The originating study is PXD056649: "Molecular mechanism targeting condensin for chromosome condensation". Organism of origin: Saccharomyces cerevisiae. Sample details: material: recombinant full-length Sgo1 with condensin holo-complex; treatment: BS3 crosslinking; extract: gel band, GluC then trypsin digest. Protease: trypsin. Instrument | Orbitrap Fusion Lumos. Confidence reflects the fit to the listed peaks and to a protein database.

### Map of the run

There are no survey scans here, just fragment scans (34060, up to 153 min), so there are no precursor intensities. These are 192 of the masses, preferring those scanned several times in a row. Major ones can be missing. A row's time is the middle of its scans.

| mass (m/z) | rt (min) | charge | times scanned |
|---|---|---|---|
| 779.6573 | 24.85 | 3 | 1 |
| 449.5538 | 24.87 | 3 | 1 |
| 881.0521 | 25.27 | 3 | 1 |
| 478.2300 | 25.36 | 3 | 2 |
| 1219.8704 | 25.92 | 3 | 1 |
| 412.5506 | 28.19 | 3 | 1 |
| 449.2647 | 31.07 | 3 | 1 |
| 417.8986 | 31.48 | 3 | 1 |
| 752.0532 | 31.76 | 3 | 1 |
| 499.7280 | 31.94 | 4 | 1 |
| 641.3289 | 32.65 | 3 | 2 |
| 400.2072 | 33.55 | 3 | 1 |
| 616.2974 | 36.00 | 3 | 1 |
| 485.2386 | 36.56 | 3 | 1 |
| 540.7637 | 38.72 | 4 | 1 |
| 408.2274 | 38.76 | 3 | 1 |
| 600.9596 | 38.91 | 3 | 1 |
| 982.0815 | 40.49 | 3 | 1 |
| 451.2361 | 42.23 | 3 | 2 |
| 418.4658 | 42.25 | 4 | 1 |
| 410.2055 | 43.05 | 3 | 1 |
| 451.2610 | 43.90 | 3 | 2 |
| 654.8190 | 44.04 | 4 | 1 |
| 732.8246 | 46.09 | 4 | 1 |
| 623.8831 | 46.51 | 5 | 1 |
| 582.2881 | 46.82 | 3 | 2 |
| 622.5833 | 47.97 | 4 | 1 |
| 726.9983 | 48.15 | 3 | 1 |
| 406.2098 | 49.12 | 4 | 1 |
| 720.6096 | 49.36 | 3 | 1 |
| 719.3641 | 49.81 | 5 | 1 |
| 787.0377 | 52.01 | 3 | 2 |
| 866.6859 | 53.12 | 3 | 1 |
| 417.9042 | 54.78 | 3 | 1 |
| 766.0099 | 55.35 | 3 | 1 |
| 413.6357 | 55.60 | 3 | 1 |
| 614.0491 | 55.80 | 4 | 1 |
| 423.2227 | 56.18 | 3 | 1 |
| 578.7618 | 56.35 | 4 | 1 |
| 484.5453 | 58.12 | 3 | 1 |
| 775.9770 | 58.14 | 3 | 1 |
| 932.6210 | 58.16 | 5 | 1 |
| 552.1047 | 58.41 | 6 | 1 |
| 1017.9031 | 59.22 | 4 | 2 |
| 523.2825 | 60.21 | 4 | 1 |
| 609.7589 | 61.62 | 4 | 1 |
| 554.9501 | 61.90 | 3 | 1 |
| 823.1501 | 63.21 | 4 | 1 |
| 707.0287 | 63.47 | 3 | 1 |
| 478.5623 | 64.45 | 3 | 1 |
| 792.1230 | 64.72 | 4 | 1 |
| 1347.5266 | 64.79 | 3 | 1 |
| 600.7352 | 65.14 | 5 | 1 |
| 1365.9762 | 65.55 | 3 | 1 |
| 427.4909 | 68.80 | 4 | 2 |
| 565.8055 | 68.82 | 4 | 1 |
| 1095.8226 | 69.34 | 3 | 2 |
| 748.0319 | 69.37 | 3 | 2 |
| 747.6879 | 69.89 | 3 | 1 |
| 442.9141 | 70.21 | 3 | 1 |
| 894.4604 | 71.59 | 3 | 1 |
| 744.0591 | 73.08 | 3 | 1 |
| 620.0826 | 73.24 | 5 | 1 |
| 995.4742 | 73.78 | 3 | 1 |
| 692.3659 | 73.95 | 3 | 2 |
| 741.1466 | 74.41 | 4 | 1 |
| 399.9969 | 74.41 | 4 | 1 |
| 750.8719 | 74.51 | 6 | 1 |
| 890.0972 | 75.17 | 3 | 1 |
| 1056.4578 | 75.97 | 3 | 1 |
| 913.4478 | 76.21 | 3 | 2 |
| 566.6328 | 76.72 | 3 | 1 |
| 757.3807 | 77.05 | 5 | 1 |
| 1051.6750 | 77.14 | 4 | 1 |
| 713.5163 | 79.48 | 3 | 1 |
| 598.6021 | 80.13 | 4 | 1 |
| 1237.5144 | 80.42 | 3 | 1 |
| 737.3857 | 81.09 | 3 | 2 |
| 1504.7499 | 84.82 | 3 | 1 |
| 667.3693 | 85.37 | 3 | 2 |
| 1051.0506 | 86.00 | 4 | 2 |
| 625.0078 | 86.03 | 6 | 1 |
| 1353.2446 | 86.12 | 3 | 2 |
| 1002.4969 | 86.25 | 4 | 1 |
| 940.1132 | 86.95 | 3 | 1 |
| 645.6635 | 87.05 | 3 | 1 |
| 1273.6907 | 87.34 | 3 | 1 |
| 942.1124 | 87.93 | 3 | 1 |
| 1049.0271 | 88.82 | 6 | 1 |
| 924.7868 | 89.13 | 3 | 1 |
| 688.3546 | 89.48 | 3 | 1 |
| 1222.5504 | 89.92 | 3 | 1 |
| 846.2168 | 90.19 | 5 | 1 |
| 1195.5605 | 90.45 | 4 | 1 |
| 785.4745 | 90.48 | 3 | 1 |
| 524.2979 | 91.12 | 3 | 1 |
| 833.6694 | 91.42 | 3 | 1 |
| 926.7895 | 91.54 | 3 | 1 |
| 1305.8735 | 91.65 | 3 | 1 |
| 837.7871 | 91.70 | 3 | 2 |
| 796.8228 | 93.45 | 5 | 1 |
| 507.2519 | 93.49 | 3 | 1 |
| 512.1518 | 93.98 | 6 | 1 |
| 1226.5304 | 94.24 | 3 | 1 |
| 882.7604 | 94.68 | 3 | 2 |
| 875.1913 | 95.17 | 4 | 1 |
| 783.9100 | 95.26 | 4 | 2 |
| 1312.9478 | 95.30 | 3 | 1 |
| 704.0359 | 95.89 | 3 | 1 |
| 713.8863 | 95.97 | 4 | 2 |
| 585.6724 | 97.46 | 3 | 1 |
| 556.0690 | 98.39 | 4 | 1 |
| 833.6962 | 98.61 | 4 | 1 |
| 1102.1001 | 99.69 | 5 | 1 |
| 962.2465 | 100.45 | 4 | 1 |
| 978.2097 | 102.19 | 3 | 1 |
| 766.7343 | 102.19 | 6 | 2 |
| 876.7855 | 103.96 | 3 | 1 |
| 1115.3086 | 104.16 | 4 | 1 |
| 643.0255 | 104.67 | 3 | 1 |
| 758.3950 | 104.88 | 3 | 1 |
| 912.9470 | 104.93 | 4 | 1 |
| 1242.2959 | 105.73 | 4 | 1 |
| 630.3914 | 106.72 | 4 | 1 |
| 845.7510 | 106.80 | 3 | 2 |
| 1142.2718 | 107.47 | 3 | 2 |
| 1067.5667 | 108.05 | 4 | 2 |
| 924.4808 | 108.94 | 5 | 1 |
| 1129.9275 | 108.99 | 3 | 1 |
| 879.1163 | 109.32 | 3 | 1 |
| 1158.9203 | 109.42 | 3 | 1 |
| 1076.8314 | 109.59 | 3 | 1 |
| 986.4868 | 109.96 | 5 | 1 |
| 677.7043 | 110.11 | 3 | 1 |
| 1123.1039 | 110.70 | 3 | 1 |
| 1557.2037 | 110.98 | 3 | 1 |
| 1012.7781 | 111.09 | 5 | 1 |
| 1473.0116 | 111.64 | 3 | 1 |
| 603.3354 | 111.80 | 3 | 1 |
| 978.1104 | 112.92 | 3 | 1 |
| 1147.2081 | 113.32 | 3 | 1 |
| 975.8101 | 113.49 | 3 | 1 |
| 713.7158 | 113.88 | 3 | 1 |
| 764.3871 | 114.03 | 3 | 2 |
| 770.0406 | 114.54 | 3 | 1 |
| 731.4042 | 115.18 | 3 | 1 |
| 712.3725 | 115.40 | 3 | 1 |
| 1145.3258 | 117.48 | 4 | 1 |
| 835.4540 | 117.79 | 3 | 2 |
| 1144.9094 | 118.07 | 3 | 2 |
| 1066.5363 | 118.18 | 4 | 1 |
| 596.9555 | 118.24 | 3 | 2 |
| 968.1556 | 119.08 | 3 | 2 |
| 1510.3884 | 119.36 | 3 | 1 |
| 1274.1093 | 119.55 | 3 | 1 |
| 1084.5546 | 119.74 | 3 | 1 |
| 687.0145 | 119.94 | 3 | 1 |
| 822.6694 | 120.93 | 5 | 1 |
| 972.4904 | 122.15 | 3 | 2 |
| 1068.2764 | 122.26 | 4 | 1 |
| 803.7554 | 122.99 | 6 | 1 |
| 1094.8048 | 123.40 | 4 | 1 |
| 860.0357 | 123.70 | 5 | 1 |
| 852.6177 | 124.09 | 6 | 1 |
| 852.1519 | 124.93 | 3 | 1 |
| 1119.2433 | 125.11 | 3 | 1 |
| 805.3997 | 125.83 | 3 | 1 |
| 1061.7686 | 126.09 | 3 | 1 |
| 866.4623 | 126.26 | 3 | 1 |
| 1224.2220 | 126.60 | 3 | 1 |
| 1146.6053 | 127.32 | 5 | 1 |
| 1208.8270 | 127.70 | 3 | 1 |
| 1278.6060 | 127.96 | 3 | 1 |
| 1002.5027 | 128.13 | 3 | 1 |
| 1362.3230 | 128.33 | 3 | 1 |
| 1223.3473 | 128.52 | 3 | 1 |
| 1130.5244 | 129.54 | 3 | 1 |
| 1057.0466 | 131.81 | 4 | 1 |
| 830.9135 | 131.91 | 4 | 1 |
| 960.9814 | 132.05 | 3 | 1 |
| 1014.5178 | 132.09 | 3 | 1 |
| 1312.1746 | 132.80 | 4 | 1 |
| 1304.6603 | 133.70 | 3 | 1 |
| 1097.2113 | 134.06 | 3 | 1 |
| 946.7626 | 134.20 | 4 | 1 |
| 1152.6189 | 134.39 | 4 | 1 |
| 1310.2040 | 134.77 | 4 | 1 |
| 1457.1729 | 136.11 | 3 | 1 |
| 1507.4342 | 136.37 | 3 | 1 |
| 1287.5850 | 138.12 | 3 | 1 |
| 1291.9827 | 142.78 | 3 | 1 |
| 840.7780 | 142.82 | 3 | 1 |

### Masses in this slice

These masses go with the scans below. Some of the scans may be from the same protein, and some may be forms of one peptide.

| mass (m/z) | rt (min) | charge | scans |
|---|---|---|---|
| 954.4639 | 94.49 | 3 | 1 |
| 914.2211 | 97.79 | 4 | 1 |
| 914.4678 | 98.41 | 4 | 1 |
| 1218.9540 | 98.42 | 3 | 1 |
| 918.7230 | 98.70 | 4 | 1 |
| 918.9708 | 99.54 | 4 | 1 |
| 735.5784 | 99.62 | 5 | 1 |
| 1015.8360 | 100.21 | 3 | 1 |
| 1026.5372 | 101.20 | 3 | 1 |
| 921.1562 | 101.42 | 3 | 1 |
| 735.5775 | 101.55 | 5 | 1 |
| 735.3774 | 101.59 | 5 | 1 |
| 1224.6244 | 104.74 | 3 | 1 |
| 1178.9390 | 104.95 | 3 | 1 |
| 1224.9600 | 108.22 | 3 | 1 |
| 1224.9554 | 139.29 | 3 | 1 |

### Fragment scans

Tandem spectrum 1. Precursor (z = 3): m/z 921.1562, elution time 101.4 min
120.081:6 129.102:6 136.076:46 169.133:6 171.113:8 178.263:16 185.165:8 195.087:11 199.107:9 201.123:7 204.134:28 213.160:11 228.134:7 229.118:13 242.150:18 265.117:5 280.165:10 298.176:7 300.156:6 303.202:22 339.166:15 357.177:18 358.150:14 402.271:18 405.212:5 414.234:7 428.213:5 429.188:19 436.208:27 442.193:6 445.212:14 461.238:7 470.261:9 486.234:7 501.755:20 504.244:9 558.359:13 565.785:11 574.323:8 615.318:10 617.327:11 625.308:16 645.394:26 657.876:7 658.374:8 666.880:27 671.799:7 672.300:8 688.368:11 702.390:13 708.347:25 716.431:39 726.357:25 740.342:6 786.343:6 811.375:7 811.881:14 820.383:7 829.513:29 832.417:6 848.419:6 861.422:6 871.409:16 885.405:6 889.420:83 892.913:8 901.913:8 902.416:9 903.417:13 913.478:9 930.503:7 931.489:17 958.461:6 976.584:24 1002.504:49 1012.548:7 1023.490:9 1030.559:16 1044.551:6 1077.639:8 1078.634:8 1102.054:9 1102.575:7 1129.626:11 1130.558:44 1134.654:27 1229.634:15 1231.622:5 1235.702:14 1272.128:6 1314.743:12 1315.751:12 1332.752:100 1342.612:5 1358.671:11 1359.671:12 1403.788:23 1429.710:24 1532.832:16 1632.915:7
Fragment assignments: y2+ = 204.13 | y3+ = 303.20 | y4+ = 402.27 | y6+ = 558.36 | y7+ = 645.39 | y8+ = 716.43 | y9+ = 829.51 | y10+ = 976.58 | y11+ = 1077.64 | y12+ = 1134.65 | y13+ = 1235.70 | y14+ = 1332.75 | y14++ = 666.88 | y15+ = 1403.79 | y16+ = 1532.83 | b2+ = 195.09 | b3+ = 358.15 | b4+ = 429.19 | b6+ = 625.31 | b7+ = 726.36 | b8+ = 889.42 | b8++ = 445.21 | b9+ = 1002.50 | b9++ = 501.76 | b10+ = 1130.56 | b10++ = 565.79 | b11+ = 1229.63 | b11++ = 615.32 | b12+ = 1358.67 | b13+ = 1429.71 | y1-H2O+ = 129.10 | y14-H2O+ = 1314.74 | y14-H2O++ = 657.88 | b7-H2O+ = 708.35 | b8-H2O+ = 871.41 | b8-H2O++ = 436.21 | b18-NH3++ = 958.46 | a8+ = 861.42 | a10+ = 1102.58 | int. PT-CO = 171.11 | int. PT = 199.11 | int. VT = 201.12 | int. QV = 228.13 | int. VE = 229.12 | int. IQ = 242.15 | int. TY = 265.12 | int. PVT-H2O = 280.17 | int. PVT = 298.18 | int. VEA = 300.16 | int. QVE-H2O = 339.17 | int. QVE = 357.18 | int. YIQ = 405.21 | int. QVEA = 428.21 | int. PVTY = 461.24 | int. IQVE = 470.26 | int. PTGTF = 504.24 | int. PVTYI = 574.32 | int. PTGTFI = 617.33 | F immonium = 120.08 | Y immonium = 136.08 | y14-H2O++ iso1 = 658.37 | y11+ iso1 = 1078.63 | y14-H2O+ iso1 = 1315.75 | b12+ iso1 = 1359.67
Peptide: GHYAPVTYIQVEAPTGTFIASGVVVGK
Match probability: 0.99

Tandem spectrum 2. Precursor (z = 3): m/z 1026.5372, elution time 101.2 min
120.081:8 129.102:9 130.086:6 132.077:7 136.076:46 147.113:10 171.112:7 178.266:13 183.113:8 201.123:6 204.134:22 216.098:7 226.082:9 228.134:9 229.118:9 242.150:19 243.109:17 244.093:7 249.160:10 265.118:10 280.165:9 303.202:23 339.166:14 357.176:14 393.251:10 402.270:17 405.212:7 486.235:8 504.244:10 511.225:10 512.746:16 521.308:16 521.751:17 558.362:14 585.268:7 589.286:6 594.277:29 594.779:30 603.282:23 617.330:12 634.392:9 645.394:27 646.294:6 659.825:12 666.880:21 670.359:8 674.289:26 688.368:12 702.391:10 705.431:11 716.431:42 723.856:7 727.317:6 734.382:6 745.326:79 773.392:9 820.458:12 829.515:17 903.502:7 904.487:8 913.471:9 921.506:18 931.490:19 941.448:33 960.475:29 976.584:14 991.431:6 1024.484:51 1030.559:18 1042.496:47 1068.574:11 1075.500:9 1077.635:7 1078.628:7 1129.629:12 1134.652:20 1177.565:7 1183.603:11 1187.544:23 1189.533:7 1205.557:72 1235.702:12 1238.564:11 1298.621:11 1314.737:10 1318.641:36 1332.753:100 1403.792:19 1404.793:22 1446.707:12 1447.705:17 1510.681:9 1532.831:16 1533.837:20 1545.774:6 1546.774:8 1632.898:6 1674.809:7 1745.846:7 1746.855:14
Relative to scan 1, the neutral mass is about 316.14 Da heavier. Shared peaks include scan 1's y10+, y11+, y12+, y13+, y14+, y14++, y15+ and y16+. Shifted by that mass: that scan's b2+ to 511.23 (b5+ here), b3+ to 674.29 (b6+ here), b4+ to 745.33 (b7+ here), b6+ to 941.45 (b9+ here), b7+ to 1042.50 (b10+ here).
Fragment assignments: y1+ = 147.11 | y2+ = 204.13 | y3+ = 303.20 | y4+ = 402.27 | y6+ = 558.36 | y7+ = 645.39 | y8+ = 716.43 | y9+ = 829.52 | y10+ = 976.58 | y11+ = 1077.64 | y12+ = 1134.65 | y13+ = 1235.70 | y14+ = 1332.75 | y14++ = 666.88 | y15+ = 1403.79 | y16+ = 1532.83 | b5+ = 511.23 | b6+ = 674.29 | b7+ = 745.33 | b9+ = 941.45 | b10+ = 1042.50 | b10++ = 521.75 | b11+ = 1205.56 | b11++ = 603.28 | b12+ = 1318.64 | b12++ = 659.83 | b13+ = 1446.71 | b13++ = 723.86 | b14+ = 1545.77 | b14++ = 773.39 | b15+ = 1674.81 | b16+ = 1745.85 | y1-H2O+ = 129.10 | y1-NH3+ = 130.09 | y14-H2O+ = 1314.74 | b7-H2O+ = 727.32 | b10-H2O+ = 1024.48 | b10-H2O++ = 512.75 | b11-H2O+ = 1187.54 | b11-H2O++ = 594.28 | a6+ = 646.29 | a11+ = 1177.57 | int. VT-H2O = 183.11 | int. VT = 201.12 | int. TN = 216.10 | int. QV = 228.13 | int. VE = 229.12 | int. IQ = 242.15 | int. TY = 265.12 | int. QVE-H2O = 339.17 | int. QVE = 357.18 | int. YIQ = 405.21 | int. PTGTF = 504.24 | int. PTGTFI = 617.33 | F immonium = 120.08 | Y immonium = 136.08 | b11-H2O++ iso1 = 594.78 | y15+ iso1 = 1404.79 | b13+ iso1 = 1447.71 | y16+ iso1 = 1533.84 | b14+ iso1 = 1546.77 | b16+ iso1 = 1746.86
Peptide: TTNGHYAPVTYIQVEAPTGTFIASGVVVGK
Match probability: 0.99

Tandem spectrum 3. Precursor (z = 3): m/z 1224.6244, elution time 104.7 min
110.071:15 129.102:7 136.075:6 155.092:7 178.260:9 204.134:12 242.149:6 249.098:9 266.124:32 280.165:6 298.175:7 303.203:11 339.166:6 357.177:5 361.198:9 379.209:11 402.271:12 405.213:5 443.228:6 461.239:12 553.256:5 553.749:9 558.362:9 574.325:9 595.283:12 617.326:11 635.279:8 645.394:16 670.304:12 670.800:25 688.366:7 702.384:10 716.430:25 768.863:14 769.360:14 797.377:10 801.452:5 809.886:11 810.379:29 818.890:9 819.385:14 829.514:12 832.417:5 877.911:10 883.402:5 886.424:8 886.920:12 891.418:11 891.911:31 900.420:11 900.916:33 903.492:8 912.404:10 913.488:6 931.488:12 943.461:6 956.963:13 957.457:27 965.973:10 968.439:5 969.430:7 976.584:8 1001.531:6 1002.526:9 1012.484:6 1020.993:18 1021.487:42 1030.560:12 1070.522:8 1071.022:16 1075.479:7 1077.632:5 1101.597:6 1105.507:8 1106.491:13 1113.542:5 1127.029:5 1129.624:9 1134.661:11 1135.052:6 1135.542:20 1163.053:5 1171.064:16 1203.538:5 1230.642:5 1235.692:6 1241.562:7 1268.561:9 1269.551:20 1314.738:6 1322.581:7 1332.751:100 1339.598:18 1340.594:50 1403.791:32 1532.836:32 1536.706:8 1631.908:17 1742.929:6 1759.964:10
Against scan 2, the neutral mass is about 594.26 Da heavier. The peaks in common include scan 2's y9+, y10+, y11+, y12+, y13+, y14+, y15+ and y16+. Moved by the same mass, divided by the ion's charge: scan 2's b5+ to 1105.51 (b10+ here), b6+ to 1268.56 (b11+ here), b7+ to 1339.60 (b12+ here), b10++ to 818.89 (b15++ here), b11++ to 900.42 (b16++ here).
Fragment assignments: y2+ = 204.13 | y3+ = 303.20 | y4+ = 402.27 | y6+ = 558.36 | y7+ = 645.39 | y8+ = 716.43 | y9+ = 829.51 | y10+ = 976.58 | y11+ = 1077.63 | y12+ = 1134.66 | y13+ = 1235.69 | y14+ = 1332.75 | y15+ = 1403.79 | y16+ = 1532.84 | y17+ = 1631.91 | y18+ = 1759.96 | b2+ = 266.12 | b3+ = 379.21 | b5+ = 595.28 | b7+ = 797.38 | b9+ = 968.44 | b10+ = 1105.51 | b10++ = 553.26 | b11+ = 1268.56 | b12+ = 1339.60 | b12++ = 670.30 | b15++ = 818.89 | b16++ = 900.42 | b17++ = 956.96 | b18++ = 1020.99 | b19++ = 1070.52 | b20++ = 1135.05 | y1-H2O+ = 129.10 | y14-H2O+ = 1314.74 | y18-NH3+ = 1742.93 | b2-NH3+ = 249.10 | b3-H2O+ = 361.20 | b12-NH3+ = 1322.58 | b15-H2O++ = 809.89 | b15-NH3++ = 810.38 | b16-H2O++ = 891.42 | b16-NH3++ = 891.91 | b18-NH3++ = 1012.48 | int. QI = 242.15 | int. PVT-H2O = 280.17 | int. PVT = 298.18 | int. QVE-H2O = 339.17 | int. QVE = 357.18 | int. YIQ = 405.21 | int. PVTY = 461.24 | int. PVTYI = 574.33 | int. PTGTFI = 617.33 | int. PVTYIQ = 702.38 | H immonium = 110.07 | Y immonium = 136.08 | b15++ iso1 = 819.39 | b17++ iso1 = 957.46 | b18++ iso1 = 1021.49 | b19++ iso1 = 1071.02
Peptide: HQITDTTNGHYAPVTYIQVEAPTGTFIASGVVVGK
Match probability: 0.99

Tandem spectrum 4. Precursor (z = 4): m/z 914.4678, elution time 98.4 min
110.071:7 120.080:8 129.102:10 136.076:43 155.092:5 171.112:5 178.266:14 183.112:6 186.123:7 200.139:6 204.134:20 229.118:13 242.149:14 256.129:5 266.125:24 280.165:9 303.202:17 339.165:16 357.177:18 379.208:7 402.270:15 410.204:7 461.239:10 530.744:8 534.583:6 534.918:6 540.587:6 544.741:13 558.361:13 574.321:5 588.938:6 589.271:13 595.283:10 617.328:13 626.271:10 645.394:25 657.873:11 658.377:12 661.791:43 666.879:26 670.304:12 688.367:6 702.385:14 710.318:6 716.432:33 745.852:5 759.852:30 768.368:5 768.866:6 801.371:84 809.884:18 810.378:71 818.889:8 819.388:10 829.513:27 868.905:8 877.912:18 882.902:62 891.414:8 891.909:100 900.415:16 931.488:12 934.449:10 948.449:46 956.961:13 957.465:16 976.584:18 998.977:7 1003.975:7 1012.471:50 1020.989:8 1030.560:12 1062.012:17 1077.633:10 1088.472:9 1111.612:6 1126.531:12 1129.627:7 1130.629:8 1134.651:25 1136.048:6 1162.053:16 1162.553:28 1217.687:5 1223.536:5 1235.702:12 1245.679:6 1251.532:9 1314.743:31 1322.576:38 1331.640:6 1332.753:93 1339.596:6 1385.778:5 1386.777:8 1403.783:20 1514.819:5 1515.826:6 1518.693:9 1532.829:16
Fragment assignments: none made
Peptide: not identified

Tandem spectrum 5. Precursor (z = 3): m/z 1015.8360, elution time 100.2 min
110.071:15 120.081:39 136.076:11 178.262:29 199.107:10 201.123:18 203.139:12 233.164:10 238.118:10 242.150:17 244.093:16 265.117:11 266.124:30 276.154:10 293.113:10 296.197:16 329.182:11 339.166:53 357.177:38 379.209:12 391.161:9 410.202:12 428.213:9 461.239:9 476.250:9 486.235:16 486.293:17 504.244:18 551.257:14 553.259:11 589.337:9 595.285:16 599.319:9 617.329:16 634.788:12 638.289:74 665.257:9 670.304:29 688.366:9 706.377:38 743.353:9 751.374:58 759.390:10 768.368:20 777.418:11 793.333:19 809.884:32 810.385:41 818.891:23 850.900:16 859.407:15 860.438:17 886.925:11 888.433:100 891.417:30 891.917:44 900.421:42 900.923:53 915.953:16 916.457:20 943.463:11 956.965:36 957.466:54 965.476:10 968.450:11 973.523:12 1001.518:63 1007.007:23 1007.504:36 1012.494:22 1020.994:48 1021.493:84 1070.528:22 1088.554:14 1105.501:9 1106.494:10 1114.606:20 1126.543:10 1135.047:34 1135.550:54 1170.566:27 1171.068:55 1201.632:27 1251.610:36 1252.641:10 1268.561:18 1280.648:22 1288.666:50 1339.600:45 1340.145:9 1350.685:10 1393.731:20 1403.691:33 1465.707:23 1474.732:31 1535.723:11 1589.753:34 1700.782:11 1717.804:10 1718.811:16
Relative to scan 3, the neutral mass is about 626.37 Da lighter. The peaks in common include that scan's b12+, b12++, b15++, b16++, b17++, b18++, b19++ and b20++. Shifted by that mass: scan 3's y14+ to 706.38 (y7+ here), y15+ to 777.42 (y8+ here).
Fragment assignments: y2+ = 203.14 | y7+ = 706.38 | y8+ = 777.42 | b2+ = 266.12 | b3+ = 379.21 | b5+ = 595.29 | b9+ = 968.45 | b10+ = 1105.50 | b10++ = 553.26 | b11+ = 1268.56 | b11++ = 634.79 | b12+ = 1339.60 | b12++ = 670.30 | b14+ = 1535.72 | b14++ = 768.37 | b15++ = 818.89 | b16++ = 900.42 | b17++ = 956.97 | b18++ = 1020.99 | b19++ = 1070.53 | b20++ = 1135.05 | b21++ = 1170.57 | y7-H2O+ = 688.37 | b15-H2O++ = 809.88 | b16-H2O++ = 891.42 | b16-NH3++ = 891.92 | b20-NH3++ = 1126.54 | b25-NH3++ = 1340.15 | int. QVE-H2O = 339.17 | int. QVE = 357.18 | int. QVEA = 428.21 | int. PVTY = 461.24 | int. PTGTF = 504.24 | int. PTGTFI = 617.33 | H immonium = 110.07 | F immonium = 120.08 | Y immonium = 136.08 | b15-H2O++ iso1 = 810.39 | b16++ iso1 = 900.92 | b17++ iso1 = 957.47 | b18++ iso1 = 1021.49 | b20++ iso1 = 1135.55 | b21++ iso1 = 1171.07
Peptide: HQITDTTNGHYAPVTYIQVEAPTGTFIA
Match probability: 0.99

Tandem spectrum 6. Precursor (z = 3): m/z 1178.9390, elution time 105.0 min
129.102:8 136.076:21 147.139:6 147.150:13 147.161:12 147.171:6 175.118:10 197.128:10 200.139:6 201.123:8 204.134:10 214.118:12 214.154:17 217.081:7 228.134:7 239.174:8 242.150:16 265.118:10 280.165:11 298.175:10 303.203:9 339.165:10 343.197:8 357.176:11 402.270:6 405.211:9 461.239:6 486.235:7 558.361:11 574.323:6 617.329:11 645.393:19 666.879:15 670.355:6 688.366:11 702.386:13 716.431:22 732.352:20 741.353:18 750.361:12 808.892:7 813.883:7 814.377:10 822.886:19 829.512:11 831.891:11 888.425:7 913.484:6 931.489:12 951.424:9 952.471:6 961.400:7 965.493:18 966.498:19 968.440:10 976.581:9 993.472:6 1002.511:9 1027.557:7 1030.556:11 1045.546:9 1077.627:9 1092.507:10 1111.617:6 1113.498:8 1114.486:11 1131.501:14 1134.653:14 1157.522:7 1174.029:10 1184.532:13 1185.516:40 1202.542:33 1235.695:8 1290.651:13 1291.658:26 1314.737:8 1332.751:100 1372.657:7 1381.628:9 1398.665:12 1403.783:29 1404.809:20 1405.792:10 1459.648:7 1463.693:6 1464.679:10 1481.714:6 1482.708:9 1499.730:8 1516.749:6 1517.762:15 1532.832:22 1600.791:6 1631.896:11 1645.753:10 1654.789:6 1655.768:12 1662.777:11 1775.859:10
Relative to scan 3, the neutral mass is about 137.06 Da lighter. The peaks in common include scan 3's y10+, y11+, y12+, y13+, y14+, y15+, y16+ and y17+. Shifted by that mass, divided by the ion's charge: scan 3's b3+ to 242.15 (b2+ here), b10+ to 968.44 (b9+ here), b11+ to 1131.50 (b10+ here), b12+ to 1202.54 (b11+ here), b15++ to 750.36 (b14++ here).
Fragment assignments: y2+ = 204.13 | y3+ = 303.20 | y4+ = 402.27 | y6+ = 558.36 | y7+ = 645.39 | y8+ = 716.43 | y9+ = 829.51 | y10+ = 976.58 | y11+ = 1077.63 | y12+ = 1134.65 | y13+ = 1235.70 | y14+ = 1332.75 | y14++ = 666.88 | y15+ = 1403.78 | y16+ = 1532.83 | y17+ = 1631.90 | b2+ = 242.15 | b3+ = 343.20 | b9+ = 968.44 | b10+ = 1131.50 | b11+ = 1202.54 | b13+ = 1398.67 | b14++ = 750.36 | b15+ = 1662.78 | b15++ = 831.89 | b16+ = 1775.86 | b16++ = 888.43 | b17++ = 952.47 | y1-H2O+ = 129.10 | y14-H2O+ = 1314.74 | b9-NH3+ = 951.42 | b10-H2O+ = 1113.50 | b10-NH3+ = 1114.49 | b11-H2O+ = 1184.53 | b11-NH3+ = 1185.52 | b13-NH3+ = 1381.63 | b14-H2O+ = 1481.71 | b14-H2O++ = 741.35 | b15-NH3+ = 1645.75 | b15-H2O++ = 822.89 | b18-NH3++ = 993.47 | a2+ = 214.15 | int. PV = 197.13 | int. QV-CO = 200.14 | int. VT = 201.12 | int. TD = 217.08 | int. QV = 228.13 | int. TY = 265.12 | int. PVT-H2O = 280.17 | int. PVT = 298.18 | int. QVE-H2O = 339.17 | int. QVE = 357.18 | int. YIQ = 405.21 | int. PVTY = 461.24 | int. PVTYI = 574.32 | int. PTGTFI = 617.33 | int. PVTYIQ = 702.39 | Y immonium = 136.08 | b14-H2O+ iso1 = 1482.71
Peptide: QITDTTNGHYAPVTYIQVEAPTGTFIASGVVVGK
Match probability: 0.99

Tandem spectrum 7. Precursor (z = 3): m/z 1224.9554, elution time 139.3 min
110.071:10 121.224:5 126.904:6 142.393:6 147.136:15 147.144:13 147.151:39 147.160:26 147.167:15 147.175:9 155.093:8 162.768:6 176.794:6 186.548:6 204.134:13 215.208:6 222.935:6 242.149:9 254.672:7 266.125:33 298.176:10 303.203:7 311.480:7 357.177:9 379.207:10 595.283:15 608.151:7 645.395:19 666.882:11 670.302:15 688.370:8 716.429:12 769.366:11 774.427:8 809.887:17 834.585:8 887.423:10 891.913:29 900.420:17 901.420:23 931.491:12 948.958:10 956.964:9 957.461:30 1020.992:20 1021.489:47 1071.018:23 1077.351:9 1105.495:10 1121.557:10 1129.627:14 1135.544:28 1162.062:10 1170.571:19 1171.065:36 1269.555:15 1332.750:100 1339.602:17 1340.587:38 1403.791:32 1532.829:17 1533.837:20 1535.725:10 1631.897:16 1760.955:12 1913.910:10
Compared with scan 3, the neutral mass is about 0.99 Da heavier. Shared peaks include that scan's y2+, y3+, y7+, y8+, y14+, y15+, y16+ and y17+. Moved by the same mass, divided by the ion's charge: scan 3's b18++ to 1021.49, b19++ to 1071.02, b20++ to 1135.54, y18+ to 1760.96.
Fragment assignments: y2+ = 204.13 | y3+ = 303.20 | y7+ = 645.40 | y8+ = 716.43 | y14+ = 1332.75 | y14++ = 666.88 | y15+ = 1403.79 | y16+ = 1532.83 | y17+ = 1631.90 | y18+ = 1760.96 | b2+ = 266.13 | b3+ = 379.21 | b5+ = 595.28 | b10+ = 1105.50 | b12+ = 1339.60 | b12++ = 670.30 | b14+ = 1535.73 | b16++ = 900.42 | b17++ = 956.96 | b18++ = 1021.49 | b19++ = 1071.02 | b20++ = 1135.54 | b21++ = 1171.07 | b15-H2O++ = 809.89 | b16-NH3++ = 891.91 | b21-H2O++ = 1162.06 | int. QI = 242.15 | int. PVT = 298.18 | int. PTGT = 357.18 | H immonium = 110.07 | y16+ iso1 = 1533.84
Peptide: HQITDTTNGHYAPVTYIQ[Deamidated]VEAPTGTFIASGVVVGK
Match probability: 0.85

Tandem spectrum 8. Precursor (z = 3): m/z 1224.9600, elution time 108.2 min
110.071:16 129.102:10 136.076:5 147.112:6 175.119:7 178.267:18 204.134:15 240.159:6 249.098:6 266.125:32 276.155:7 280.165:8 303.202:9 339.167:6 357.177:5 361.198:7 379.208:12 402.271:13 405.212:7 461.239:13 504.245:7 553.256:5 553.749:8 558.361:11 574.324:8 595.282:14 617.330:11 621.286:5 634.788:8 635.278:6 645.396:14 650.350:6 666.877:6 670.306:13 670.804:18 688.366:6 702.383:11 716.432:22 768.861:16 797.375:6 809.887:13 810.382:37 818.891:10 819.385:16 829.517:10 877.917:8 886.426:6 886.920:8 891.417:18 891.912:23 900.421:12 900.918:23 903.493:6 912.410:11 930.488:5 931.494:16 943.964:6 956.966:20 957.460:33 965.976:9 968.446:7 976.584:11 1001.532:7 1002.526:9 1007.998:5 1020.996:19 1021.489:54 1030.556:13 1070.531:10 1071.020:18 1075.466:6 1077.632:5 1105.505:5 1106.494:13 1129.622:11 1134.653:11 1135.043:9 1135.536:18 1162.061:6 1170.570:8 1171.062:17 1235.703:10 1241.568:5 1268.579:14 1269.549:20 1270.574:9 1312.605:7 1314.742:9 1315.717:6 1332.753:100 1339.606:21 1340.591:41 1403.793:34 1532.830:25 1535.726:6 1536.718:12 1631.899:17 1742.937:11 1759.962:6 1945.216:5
The same precursor as scan 7, but 31 min earlier. A modification may sit on another residue here, which would move the fragments between the two sites. Recurring here: that scan's y3+, y7+, y8+, y14+, y14++, y15+, y16+ and y17+.
Fragment assignments: y1+ = 147.11 | y2+ = 204.13 | y3+ = 303.20 | y4+ = 402.27 | y6+ = 558.36 | y7+ = 645.40 | y8+ = 716.43 | y9+ = 829.52 | y10+ = 976.58 | y11+ = 1077.63 | y12+ = 1134.65 | y13+ = 1235.70 | y14+ = 1332.75 | y14++ = 666.88 | y15+ = 1403.79 | y16+ = 1532.83 | y17+ = 1631.90 | y18+ = 1759.96 | b2+ = 266.13 | b3+ = 379.21 | b5+ = 595.28 | b7+ = 797.38 | b8+ = 912.41 | b10+ = 1106.49 | b10++ = 553.75 | b11+ = 1269.55 | b11++ = 635.28 | b12+ = 1340.59 | b12++ = 670.80 | b14+ = 1536.72 | b14++ = 768.86 | b15++ = 819.39 | b16++ = 900.92 | b17++ = 957.46 | b18++ = 1021.49 | b19++ = 1071.02 | b20++ = 1135.54 | b21++ = 1171.06 | y1-H2O+ = 129.10 | y14-H2O+ = 1314.74 | y14-NH3+ = 1315.72 | y18-NH3+ = 1742.94 | b2-NH3+ = 249.10 | b3-H2O+ = 361.20 | b15-H2O++ = 810.38 | b16-H2O++ = 891.91 | b21-H2O++ = 1162.06 | int. QVE-H2O = 339.17 | int. QVE = 357.18 | int. YIQ = 405.21 | int. PVTY = 461.24 | int. PTGTF = 504.25 | int. PVTYI = 574.32 | int. PTGTFI = 617.33 | int. PVTYIQ = 702.38 | H immonium = 110.07 | Y immonium = 136.08
Peptide: HQITDTTN[Deamidated]GHYAPVTYIQVEAPTGTFIASGVVVGK
Match probability: 0.85

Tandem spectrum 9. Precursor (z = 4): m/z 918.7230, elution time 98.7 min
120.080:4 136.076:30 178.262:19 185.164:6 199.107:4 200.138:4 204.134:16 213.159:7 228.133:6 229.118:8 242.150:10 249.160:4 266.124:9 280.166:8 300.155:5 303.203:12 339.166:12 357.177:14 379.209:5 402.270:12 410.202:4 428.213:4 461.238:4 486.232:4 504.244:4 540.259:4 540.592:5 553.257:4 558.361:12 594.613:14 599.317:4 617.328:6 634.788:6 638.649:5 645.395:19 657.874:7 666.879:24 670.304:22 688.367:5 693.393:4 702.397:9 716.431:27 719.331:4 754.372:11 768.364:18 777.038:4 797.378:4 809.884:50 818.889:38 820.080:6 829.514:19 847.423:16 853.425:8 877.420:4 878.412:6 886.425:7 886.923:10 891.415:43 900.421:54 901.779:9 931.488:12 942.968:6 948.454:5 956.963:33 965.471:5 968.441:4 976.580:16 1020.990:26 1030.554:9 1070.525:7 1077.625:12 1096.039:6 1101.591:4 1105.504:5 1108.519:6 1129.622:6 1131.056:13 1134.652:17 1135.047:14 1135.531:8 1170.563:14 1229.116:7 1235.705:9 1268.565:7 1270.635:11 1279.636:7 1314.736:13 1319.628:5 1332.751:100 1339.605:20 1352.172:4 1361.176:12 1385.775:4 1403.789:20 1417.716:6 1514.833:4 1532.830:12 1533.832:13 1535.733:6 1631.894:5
The same neutral mass as scan 3, at another charge, but 6 min earlier. Recurring here: scan 3's y10+, y11+, y12+, y13+, y14+, y15+, y16+ and y17+.
Fragment assignments: y2+ = 204.13 | y3+ = 303.20 | y4+ = 402.27 | y6+ = 558.36 | y7+ = 645.40 | y8+ = 716.43 | y9+ = 829.51 | y10+ = 976.58 | y11+ = 1077.63 | y12+ = 1134.65 | y13+ = 1235.71 | y14+ = 1332.75 | y14++ = 666.88 | y15+ = 1403.79 | y15++ = 702.40 | y16+ = 1532.83 | y17+ = 1631.89 | b2+ = 266.12 | b3+ = 379.21 | b7+ = 797.38 | b9+ = 968.44 | b10+ = 1105.50 | b10++ = 553.26 | b11+ = 1268.57 | b11++ = 634.79 | b12+ = 1339.61 | b12++ = 670.30 | b14+ = 1535.73 | b14++ = 768.36 | b15++ = 818.89 | b16++ = 900.42 | b17++ = 956.96 | b18++ = 1020.99 | b19++ = 1070.53 | b20++ = 1135.05 | b21++ = 1170.56 | b26+++ = 948.45 | y14-H2O+ = 1314.74 | y14-H2O++ = 657.87 | y15-H2O+ = 1385.78 | y15-H2O++ = 693.39 | y16-H2O+ = 1514.83 | b15-H2O++ = 809.88 | b16-H2O++ = 891.42 | int. PT = 199.11 | int. QV-CO = 200.14 | int. QV = 228.13 | int. VE = 229.12 | int. QI = 242.15 | int. VEA = 300.16 | int. QVE-H2O = 339.17 | int. QVE = 357.18 | int. QVEA = 428.21 | int. PVTY = 461.24 | int. PTGTF = 504.24 | int. PTGTFI = 617.33 | F immonium = 120.08 | Y immonium = 136.08 | y16+ iso1 = 1533.83
Peptide: HQITDTTNGHYAPVTYIQVEAPTGTFIASGVVVGK
Match probability: 0.99

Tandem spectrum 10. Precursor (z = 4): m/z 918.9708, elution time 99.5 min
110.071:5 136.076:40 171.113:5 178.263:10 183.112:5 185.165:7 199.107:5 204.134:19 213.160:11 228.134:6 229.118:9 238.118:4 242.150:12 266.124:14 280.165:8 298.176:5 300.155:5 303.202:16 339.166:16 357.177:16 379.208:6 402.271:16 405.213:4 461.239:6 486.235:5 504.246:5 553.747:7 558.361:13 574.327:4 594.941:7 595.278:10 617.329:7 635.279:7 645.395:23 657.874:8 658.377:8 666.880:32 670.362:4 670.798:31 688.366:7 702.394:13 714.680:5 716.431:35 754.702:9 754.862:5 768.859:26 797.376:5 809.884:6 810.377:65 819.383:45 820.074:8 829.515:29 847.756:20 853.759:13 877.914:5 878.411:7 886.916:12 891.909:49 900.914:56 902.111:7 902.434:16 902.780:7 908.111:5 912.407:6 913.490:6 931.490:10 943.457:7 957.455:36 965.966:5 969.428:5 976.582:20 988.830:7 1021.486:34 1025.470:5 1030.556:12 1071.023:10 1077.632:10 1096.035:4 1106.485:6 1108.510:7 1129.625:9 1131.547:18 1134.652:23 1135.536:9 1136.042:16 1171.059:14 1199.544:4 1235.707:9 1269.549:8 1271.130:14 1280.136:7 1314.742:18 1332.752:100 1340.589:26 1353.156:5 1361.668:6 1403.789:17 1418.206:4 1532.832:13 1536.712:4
The same neutral mass as scan 8, at another charge, but 9 min earlier. The peaks in common include that scan's y10+, y11+, y12+, y13+, y14+, y14++, y15+ and y16+.
Fragment assignments: y2+ = 204.13 | y3+ = 303.20 | y4+ = 402.27 | y6+ = 558.36 | y7+ = 645.40 | y8+ = 716.43 | y9+ = 829.52 | y10+ = 976.58 | y11+ = 1077.63 | y12+ = 1134.65 | y13+ = 1235.71 | y14+ = 1332.75 | y14++ = 666.88 | y15+ = 1403.79 | y15++ = 702.39 | y16+ = 1532.83 | b2+ = 266.12 | b3+ = 379.21 | b5+ = 595.28 | b7+ = 797.38 | b8+ = 912.41 | b9+ = 969.43 | b10+ = 1106.49 | b10++ = 553.75 | b11+ = 1269.55 | b11++ = 635.28 | b12+ = 1340.59 | b12++ = 670.80 | b14+ = 1536.71 | b14++ = 768.86 | b15++ = 819.38 | b16++ = 900.91 | b17++ = 957.46 | b18++ = 1021.49 | b19++ = 1071.02 | b20++ = 1135.54 | b21++ = 1171.06 | y14-H2O+ = 1314.74 | y14-H2O++ = 657.87 | b15-H2O++ = 810.38 | b16-H2O++ = 891.91 | int. PT-CO = 171.11 | int. PT = 199.11 | int. QV = 228.13 | int. VE = 229.12 | int. QI = 242.15 | int. PVT-H2O = 280.17 | int. PVT = 298.18 | int. VEA = 300.16 | int. QVE-H2O = 339.17 | int. QVE = 357.18 | int. YIQ = 405.21 | int. PVTY = 461.24 | int. PTGTF = 504.25 | int. PVTYI = 574.33 | int. PTGTFI = 617.33 | H immonium = 110.07 | Y immonium = 136.08 | y14-H2O++ iso1 = 658.38 | b20++ iso1 = 1136.04
Peptide: HQITDTTN[Deamidated]GHYAPVTYIQVEAPTGTFIASGVVVGK
Match probability: 0.98

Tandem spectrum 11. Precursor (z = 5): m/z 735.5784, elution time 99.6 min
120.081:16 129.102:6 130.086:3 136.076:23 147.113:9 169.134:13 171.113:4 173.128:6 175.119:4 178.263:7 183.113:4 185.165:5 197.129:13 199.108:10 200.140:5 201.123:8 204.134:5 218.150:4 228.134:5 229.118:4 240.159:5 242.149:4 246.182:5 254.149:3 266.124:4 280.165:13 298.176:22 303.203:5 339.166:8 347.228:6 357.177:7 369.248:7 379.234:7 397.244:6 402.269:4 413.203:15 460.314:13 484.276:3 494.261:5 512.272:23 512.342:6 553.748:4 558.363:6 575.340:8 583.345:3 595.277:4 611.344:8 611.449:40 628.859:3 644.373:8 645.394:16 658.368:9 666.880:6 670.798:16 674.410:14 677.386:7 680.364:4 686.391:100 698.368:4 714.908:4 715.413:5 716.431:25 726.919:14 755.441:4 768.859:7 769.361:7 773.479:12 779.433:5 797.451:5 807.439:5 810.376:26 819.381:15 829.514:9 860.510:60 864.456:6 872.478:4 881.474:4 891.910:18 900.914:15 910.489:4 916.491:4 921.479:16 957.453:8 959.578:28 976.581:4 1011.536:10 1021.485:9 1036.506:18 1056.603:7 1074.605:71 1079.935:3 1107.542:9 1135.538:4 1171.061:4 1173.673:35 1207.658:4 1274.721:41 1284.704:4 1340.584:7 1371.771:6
Fragment assignments: y1+ = 147.11 | y2+ = 204.13 | y3+ = 303.20 | y4+ = 402.27 | y6+ = 558.36 | y7+ = 645.39 | y8+ = 716.43 | y9+ = 829.51 | y10+ = 976.58 | y14++ = 666.88 | b2+ = 266.12 | b5+ = 595.28 | b10++ = 553.75 | b12+ = 1340.58 | b12++ = 670.80 | b14++ = 768.86 | b15++ = 819.38 | b16++ = 900.91 | b17++ = 957.45 | b18++ = 1021.49 | b20++ = 1135.54 | b21++ = 1171.06 | y1-H2O+ = 129.10 | y1-NH3+ = 130.09 | y14-NH3++ = 658.37 | y17-H2O++ = 807.44 | b15-H2O++ = 810.38 | b16-H2O++ = 891.91 | int. PVT-H2O = 280.17 | int. PVT = 298.18 | int. QVE-H2O = 339.17 | int. QVE = 357.18 | F immonium = 120.08 | Y immonium = 136.08 | b14++ iso1 = 769.36
Peptide: HQITDTTN[Deamidated]GHYAPVTYIQVEAPTGTFIASGVVVGK isolated at M+1
Match probability: 0.90

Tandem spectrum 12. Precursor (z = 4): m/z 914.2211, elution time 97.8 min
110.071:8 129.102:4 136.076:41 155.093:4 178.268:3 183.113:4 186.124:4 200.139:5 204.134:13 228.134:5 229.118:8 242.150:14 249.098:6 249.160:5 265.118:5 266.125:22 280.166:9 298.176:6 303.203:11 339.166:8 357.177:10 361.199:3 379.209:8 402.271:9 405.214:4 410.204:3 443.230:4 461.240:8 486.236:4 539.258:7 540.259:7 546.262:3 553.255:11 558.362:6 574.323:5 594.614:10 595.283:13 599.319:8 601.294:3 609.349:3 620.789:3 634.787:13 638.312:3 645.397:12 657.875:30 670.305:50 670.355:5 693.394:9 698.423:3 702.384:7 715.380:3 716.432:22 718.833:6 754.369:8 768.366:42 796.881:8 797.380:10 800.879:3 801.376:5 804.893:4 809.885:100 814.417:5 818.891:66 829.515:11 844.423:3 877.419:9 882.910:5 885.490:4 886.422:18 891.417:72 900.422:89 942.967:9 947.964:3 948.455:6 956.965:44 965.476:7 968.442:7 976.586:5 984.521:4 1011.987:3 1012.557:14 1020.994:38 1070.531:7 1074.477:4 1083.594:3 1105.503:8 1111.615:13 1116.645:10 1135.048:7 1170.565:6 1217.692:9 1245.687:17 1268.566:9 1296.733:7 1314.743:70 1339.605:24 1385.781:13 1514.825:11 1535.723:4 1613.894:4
Compared with scan 3, the neutral mass is about 18.00 Da lighter. The peaks in common include scan 3's y2+, y3+, y4+, y6+, y7+, y8+, y9+ and y10+. Shifted by that mass: that scan's y12+ to 1116.65, y13+ to 1217.69, y14+ to 1314.74, y15+ to 1385.78, y16+ to 1514.83.
Fragment assignments: y2+ = 204.13 | y3+ = 303.20 | y4+ = 402.27 | y6+ = 558.36 | y7+ = 645.40 | y8+ = 716.43 | y9+ = 829.52 | y10+ = 976.59 | y12+ = 1116.65 | y13+ = 1217.69 | y13++ = 609.35 | y14+ = 1314.74 | y14++ = 657.88 | y15+ = 1385.78 | y15++ = 693.39 | y16+ = 1514.83 | y17+ = 1613.89 | b2+ = 266.13 | b3+ = 379.21 | b5+ = 595.28 | b7+ = 797.38 | b9+ = 968.44 | b10+ = 1105.50 | b10++ = 553.26 | b11+ = 1268.57 | b11++ = 634.79 | b12+ = 1339.61 | b12++ = 670.31 | b13++ = 718.83 | b14+ = 1535.72 | b14++ = 768.37 | b15++ = 818.89 | b15+++ = 546.26 | b16++ = 900.42 | b17++ = 956.97 | b17+++ = 638.31 | b18++ = 1020.99 | b19++ = 1070.53 | b20++ = 1135.05 | b21++ = 1170.57 | y1-H2O+ = 129.10 | y2-H2O+ = 186.12 | y8-H2O+ = 698.42 | y14-H2O+ = 1296.73 | b2-NH3+ = 249.10 | b3-H2O+ = 361.20 | b15-H2O++ = 809.89 | b16-H2O++ = 891.42 | b17-H2O++ = 947.96 | b17-NH3++ = 948.46 | b18-H2O++ = 1011.99 | int. QV-CO = 200.14 | int. QV = 228.13 | int. VE = 229.12 | int. QI = 242.15 | int. TY = 265.12 | int. PVT-H2O = 280.17 | int. PVT = 298.18 | int. PTGT[Dehydrated] = 339.17 | int. QVE = 357.18 | int. YIQ = 405.21 | int. PVTY = 461.24 | int. PTGT[Dehydrated]F = 486.24 | int. PVTYI = 574.32 | int. PTGT[Dehydrated]FI = 599.32 | int. PVTYIQ = 702.38 | H immonium = 110.07 | Y immonium = 136.08
Peptide: HQITDTTNGHYAPVTYIQVEAPTGT[Dehydrated]FIASGVVVGK
Match probability: 0.65
Next best: HQITDTTNGHYAPVTYIQVEAPT[Dehydrated]GTFIASGVVVGK 0.20
These differ only in where the modification sits.

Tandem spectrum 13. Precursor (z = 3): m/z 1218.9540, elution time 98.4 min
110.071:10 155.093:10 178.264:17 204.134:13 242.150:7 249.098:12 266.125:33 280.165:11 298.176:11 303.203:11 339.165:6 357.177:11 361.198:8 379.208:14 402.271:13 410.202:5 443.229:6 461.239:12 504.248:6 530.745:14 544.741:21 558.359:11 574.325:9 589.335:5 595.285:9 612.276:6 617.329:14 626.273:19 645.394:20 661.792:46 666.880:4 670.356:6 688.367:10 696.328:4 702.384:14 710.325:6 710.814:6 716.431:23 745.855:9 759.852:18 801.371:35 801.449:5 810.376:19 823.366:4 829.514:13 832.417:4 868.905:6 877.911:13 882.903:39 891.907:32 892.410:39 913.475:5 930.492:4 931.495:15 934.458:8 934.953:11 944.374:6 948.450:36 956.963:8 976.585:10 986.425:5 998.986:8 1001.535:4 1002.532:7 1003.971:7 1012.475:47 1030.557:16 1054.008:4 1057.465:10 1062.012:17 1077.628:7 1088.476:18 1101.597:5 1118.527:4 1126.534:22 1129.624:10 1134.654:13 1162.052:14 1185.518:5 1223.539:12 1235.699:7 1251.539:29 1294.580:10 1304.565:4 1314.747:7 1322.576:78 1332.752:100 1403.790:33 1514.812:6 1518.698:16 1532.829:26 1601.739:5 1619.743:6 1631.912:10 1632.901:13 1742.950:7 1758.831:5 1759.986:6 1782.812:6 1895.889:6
Fragment assignments: none made
Peptide: unidentified

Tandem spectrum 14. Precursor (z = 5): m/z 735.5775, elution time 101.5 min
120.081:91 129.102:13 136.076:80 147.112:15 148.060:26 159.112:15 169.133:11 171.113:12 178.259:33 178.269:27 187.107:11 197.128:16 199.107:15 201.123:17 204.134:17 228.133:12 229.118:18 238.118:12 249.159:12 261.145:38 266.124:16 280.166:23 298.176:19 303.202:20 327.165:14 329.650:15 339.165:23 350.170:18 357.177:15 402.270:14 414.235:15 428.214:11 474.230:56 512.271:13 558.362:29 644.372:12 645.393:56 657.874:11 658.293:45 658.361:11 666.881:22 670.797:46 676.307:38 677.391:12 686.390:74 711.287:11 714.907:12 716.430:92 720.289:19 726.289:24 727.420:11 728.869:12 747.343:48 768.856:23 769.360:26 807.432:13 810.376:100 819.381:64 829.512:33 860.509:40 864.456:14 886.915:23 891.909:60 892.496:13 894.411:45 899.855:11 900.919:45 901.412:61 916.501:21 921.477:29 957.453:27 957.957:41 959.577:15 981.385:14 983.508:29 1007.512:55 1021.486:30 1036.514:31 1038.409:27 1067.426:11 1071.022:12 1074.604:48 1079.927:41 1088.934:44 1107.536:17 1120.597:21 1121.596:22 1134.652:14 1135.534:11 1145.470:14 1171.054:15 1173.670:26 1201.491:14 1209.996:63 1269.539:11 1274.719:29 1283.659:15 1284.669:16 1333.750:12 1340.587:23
Fragment assignments: y1+ = 147.11 | y2+ = 204.13 | y3+ = 303.20 | y4+ = 402.27 | y6+ = 558.36 | y7+ = 645.39 | y8+ = 716.43 | y9+ = 829.51 | y12+ = 1134.65 | y14++ = 666.88 | b2+ = 266.12 | b11+ = 1269.54 | b12+ = 1340.59 | b12++ = 670.80 | b14++ = 768.86 | b15++ = 819.38 | b16++ = 900.92 | b17++ = 957.45 | b18++ = 1021.49 | b19++ = 1071.02 | b20++ = 1135.53 | b21++ = 1171.05 | y1-H2O+ = 129.10 | y2-NH3+ = 187.11 | y14-H2O++ = 657.87 | y14-NH3++ = 658.36 | b15-H2O++ = 810.38 | b16-H2O++ = 891.91 | int. PVT-H2O = 280.17 | int. PVT = 298.18 | int. APTG = 327.17 | int. QVE-H2O = 339.17 | int. QVE = 357.18 | int. QVEA = 428.21 | F immonium = 120.08 | Y immonium = 136.08 | b14++ iso1 = 769.36 | b16++ iso1 = 901.41 | b17++ iso1 = 957.96
Peptide: HQITDTTN[Deamidated]GHYAPVTYIQVEAPTGTFIASGVVVGK isolated at M+1
Match probability: 0.90

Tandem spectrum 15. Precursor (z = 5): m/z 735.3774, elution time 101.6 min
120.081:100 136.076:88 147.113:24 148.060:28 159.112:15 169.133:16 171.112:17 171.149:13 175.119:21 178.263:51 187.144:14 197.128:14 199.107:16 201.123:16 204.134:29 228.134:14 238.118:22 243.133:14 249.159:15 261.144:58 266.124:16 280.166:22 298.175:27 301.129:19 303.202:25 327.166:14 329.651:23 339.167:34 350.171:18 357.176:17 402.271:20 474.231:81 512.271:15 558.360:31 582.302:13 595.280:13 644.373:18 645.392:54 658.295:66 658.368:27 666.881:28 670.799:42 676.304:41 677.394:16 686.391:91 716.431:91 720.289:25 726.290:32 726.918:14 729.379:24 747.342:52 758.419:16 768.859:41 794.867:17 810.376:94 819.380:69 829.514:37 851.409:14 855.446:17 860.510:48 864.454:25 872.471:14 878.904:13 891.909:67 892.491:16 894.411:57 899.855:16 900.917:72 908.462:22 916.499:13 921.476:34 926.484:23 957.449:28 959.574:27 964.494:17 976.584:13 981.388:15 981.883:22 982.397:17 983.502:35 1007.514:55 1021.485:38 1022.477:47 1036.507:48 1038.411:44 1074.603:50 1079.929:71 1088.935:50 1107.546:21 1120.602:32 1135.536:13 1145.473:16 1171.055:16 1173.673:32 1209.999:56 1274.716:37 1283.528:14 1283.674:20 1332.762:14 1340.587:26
Same neutral mass as scan 10, in a different charge state, but 2 min later. The peaks in common include that scan's y4+, y6+, y7+, y8+, y9+, y10+, y14+ and y14++.
Fragment assignments: y1+ = 147.11 | y2+ = 204.13 | y3+ = 303.20 | y4+ = 402.27 | y6+ = 558.36 | y7+ = 645.39 | y8+ = 716.43 | y9+ = 829.51 | y10+ = 976.58 | y14+ = 1332.76 | y14++ = 666.88 | b2+ = 266.12 | b5+ = 595.28 | b12+ = 1340.59 | b12++ = 670.80 | b14++ = 768.86 | b15++ = 819.38 | b16++ = 900.92 | b17++ = 957.45 | b18++ = 1021.49 | b20++ = 1135.54 | b21++ = 1171.06 | y14-NH3++ = 658.37 | b15-H2O++ = 810.38 | b16-H2O++ = 891.91 | int. PVT-H2O = 280.17 | int. PVT = 298.18 | int. APTG = 327.17 | int. QVE-H2O = 339.17 | int. QVE = 357.18 | F immonium = 120.08 | Y immonium = 136.08
Peptide: HQITDTTN[Deamidated]GHYAPVTYIQVEAPTGTFIASGVVVGK
Match probability: 0.90

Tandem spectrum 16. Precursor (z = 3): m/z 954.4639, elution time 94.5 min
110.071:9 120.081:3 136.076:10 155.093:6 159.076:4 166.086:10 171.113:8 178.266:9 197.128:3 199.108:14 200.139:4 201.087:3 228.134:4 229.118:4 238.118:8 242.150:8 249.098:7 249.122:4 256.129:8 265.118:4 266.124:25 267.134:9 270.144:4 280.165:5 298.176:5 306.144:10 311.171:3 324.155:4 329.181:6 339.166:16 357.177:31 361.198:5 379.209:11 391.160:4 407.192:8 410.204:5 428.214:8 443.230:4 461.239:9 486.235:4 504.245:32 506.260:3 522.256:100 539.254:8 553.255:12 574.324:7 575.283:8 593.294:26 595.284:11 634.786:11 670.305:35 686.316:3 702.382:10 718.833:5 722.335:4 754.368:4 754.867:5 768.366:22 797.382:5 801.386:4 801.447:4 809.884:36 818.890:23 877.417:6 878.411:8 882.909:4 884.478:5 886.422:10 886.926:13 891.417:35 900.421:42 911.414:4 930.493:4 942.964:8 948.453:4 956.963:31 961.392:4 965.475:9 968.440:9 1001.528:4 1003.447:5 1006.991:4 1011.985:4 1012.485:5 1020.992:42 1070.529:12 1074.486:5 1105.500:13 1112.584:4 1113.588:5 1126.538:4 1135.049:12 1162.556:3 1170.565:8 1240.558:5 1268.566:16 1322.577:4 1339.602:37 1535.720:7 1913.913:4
Compared with scan 5, this peptide measures about 184.12 Da lighter. Shared peaks include scan 5's b14++, b15++, b16++, b17++, b18++, b19++, b20++ and b21++. Moved by the same mass: that scan's y7+ to 522.26 (y5+ here), y8+ to 593.29 (y6+ here).
Fragment assignments: y1+ = 166.09 | y2+ = 267.13 | y3+ = 324.16 | y5+ = 522.26 | y6+ = 593.29 | y7+ = 722.34 | b2+ = 266.12 | b3+ = 379.21 | b5+ = 595.28 | b7+ = 797.38 | b8+ = 911.41 | b9+ = 968.44 | b10+ = 1105.50 | b10++ = 553.26 | b11+ = 1268.57 | b11++ = 634.79 | b12+ = 1339.60 | b12++ = 670.31 | b13++ = 718.83 | b14+ = 1535.72 | b14++ = 768.37 | b15++ = 818.89 | b16++ = 900.42 | b17++ = 956.96 | b18++ = 1020.99 | b19++ = 1070.53 | b20++ = 1135.05 | b21++ = 1170.57 | y2-H2O+ = 249.12 | y3-H2O+ = 306.14 | y4-H2O+ = 407.19 | y5-H2O+ = 504.25 | y6-H2O+ = 575.28 | b2-NH3+ = 249.10 | b3-H2O+ = 361.20 | b12-NH3+ = 1322.58 | b15-H2O++ = 809.88 | b16-H2O++ = 891.42 | b18-H2O++ = 1011.99 | b18-NH3++ = 1012.49 | b20-NH3++ = 1126.54 | precursor-H2O+++ = 948.45 | int. TG = 159.08 | int. PT-CO = 171.11 | int. PV = 197.13 | int. PT = 199.11 | int. QV-CO = 200.14 | int. EA = 201.09 | int. QV = 228.13 | int. VE = 229.12 | int. PTG-H2O = 238.12 | int. QI = 242.15 | int. PTG = 256.13 | int. TY = 265.12 | int. APT = 270.14 | int. PVT-H2O = 280.17 | int. PVT = 298.18 | int. QVE-H2O = 339.17 | int. QVE = 357.18 | int. QVEA = 428.21 | int. PVTY = 461.24 | int. TYIQ = 506.26 | int. PVTYI = 574.32 | int. PVTYIQ = 702.38 | H immonium = 110.07 | F immonium = 120.08 | Y immonium = 136.08
Peptide: HQITDTTNGHYAPVTYIQVEAPTGTF
Match probability: 0.99

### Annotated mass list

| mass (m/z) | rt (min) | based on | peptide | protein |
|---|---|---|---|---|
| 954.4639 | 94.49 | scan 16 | HQITDTTNGHYAPVTYIQVEAPTGTF | sspA of Staphylococcus aureus, a contaminant |
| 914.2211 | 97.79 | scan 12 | HQITDTTNGHYAPVTYIQVEAPTGT[Dehydrated]FIASGVVVGK (site uncertain) | sspA of Staphylococcus aureus, a contaminant |
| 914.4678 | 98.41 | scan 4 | no label | - |
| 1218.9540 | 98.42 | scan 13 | no label | - |
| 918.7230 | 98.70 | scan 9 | HQITDTTNGHYAPVTYIQVEAPTGTFIASGVVVGK | sspA of Staphylococcus aureus, a contaminant |
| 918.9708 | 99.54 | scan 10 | HQITDTTN[Deamidated]GHYAPVTYIQVEAPTGTFIASGVVVGK | sspA of Staphylococcus aureus, a contaminant |
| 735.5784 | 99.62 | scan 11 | HQITDTTN[Deamidated]GHYAPVTYIQVEAPTGTFIASGVVVGK isolated at M+1 | sspA of Staphylococcus aureus, a contaminant |
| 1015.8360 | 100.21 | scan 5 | HQITDTTNGHYAPVTYIQVEAPTGTFIA | sspA of Staphylococcus aureus, a contaminant |
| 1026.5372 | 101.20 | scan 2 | TTNGHYAPVTYIQVEAPTGTFIASGVVVGK | sspA of Staphylococcus aureus, a contaminant |
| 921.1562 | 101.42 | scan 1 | GHYAPVTYIQVEAPTGTFIASGVVVGK | sspA of Staphylococcus aureus, a contaminant |
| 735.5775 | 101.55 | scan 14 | HQITDTTN[Deamidated]GHYAPVTYIQVEAPTGTFIASGVVVGK isolated at M+1 | sspA of Staphylococcus aureus, a contaminant |
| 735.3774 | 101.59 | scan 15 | HQITDTTN[Deamidated]GHYAPVTYIQVEAPTGTFIASGVVVGK | sspA of Staphylococcus aureus, a contaminant |
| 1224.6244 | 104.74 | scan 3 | HQITDTTNGHYAPVTYIQVEAPTGTFIASGVVVGK | sspA of Staphylococcus aureus, a contaminant |
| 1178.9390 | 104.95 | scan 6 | QITDTTNGHYAPVTYIQVEAPTGTFIASGVVVGK | sspA of Staphylococcus aureus, a contaminant |
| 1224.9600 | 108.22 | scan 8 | HQITDTTN[Deamidated]GHYAPVTYIQVEAPTGTFIASGVVVGK | sspA of Staphylococcus aureus, a contaminant |
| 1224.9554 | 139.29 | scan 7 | HQITDTTNGHYAPVTYIQ[Deamidated]VEAPTGTFIASGVVVGK | sspA of Staphylococcus aureus, a contaminant |

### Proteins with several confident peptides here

- Scans 1, 2, 3, 5, 6, 7, 8, 9, 10, 11, 12, 14, 15 and 16: 6 peptides of Glutamyl endopeptidase (sspA, P0C1U8, Staphylococcus aureus), a common contaminant. These scans cover residues 77-111 of its 336 residues.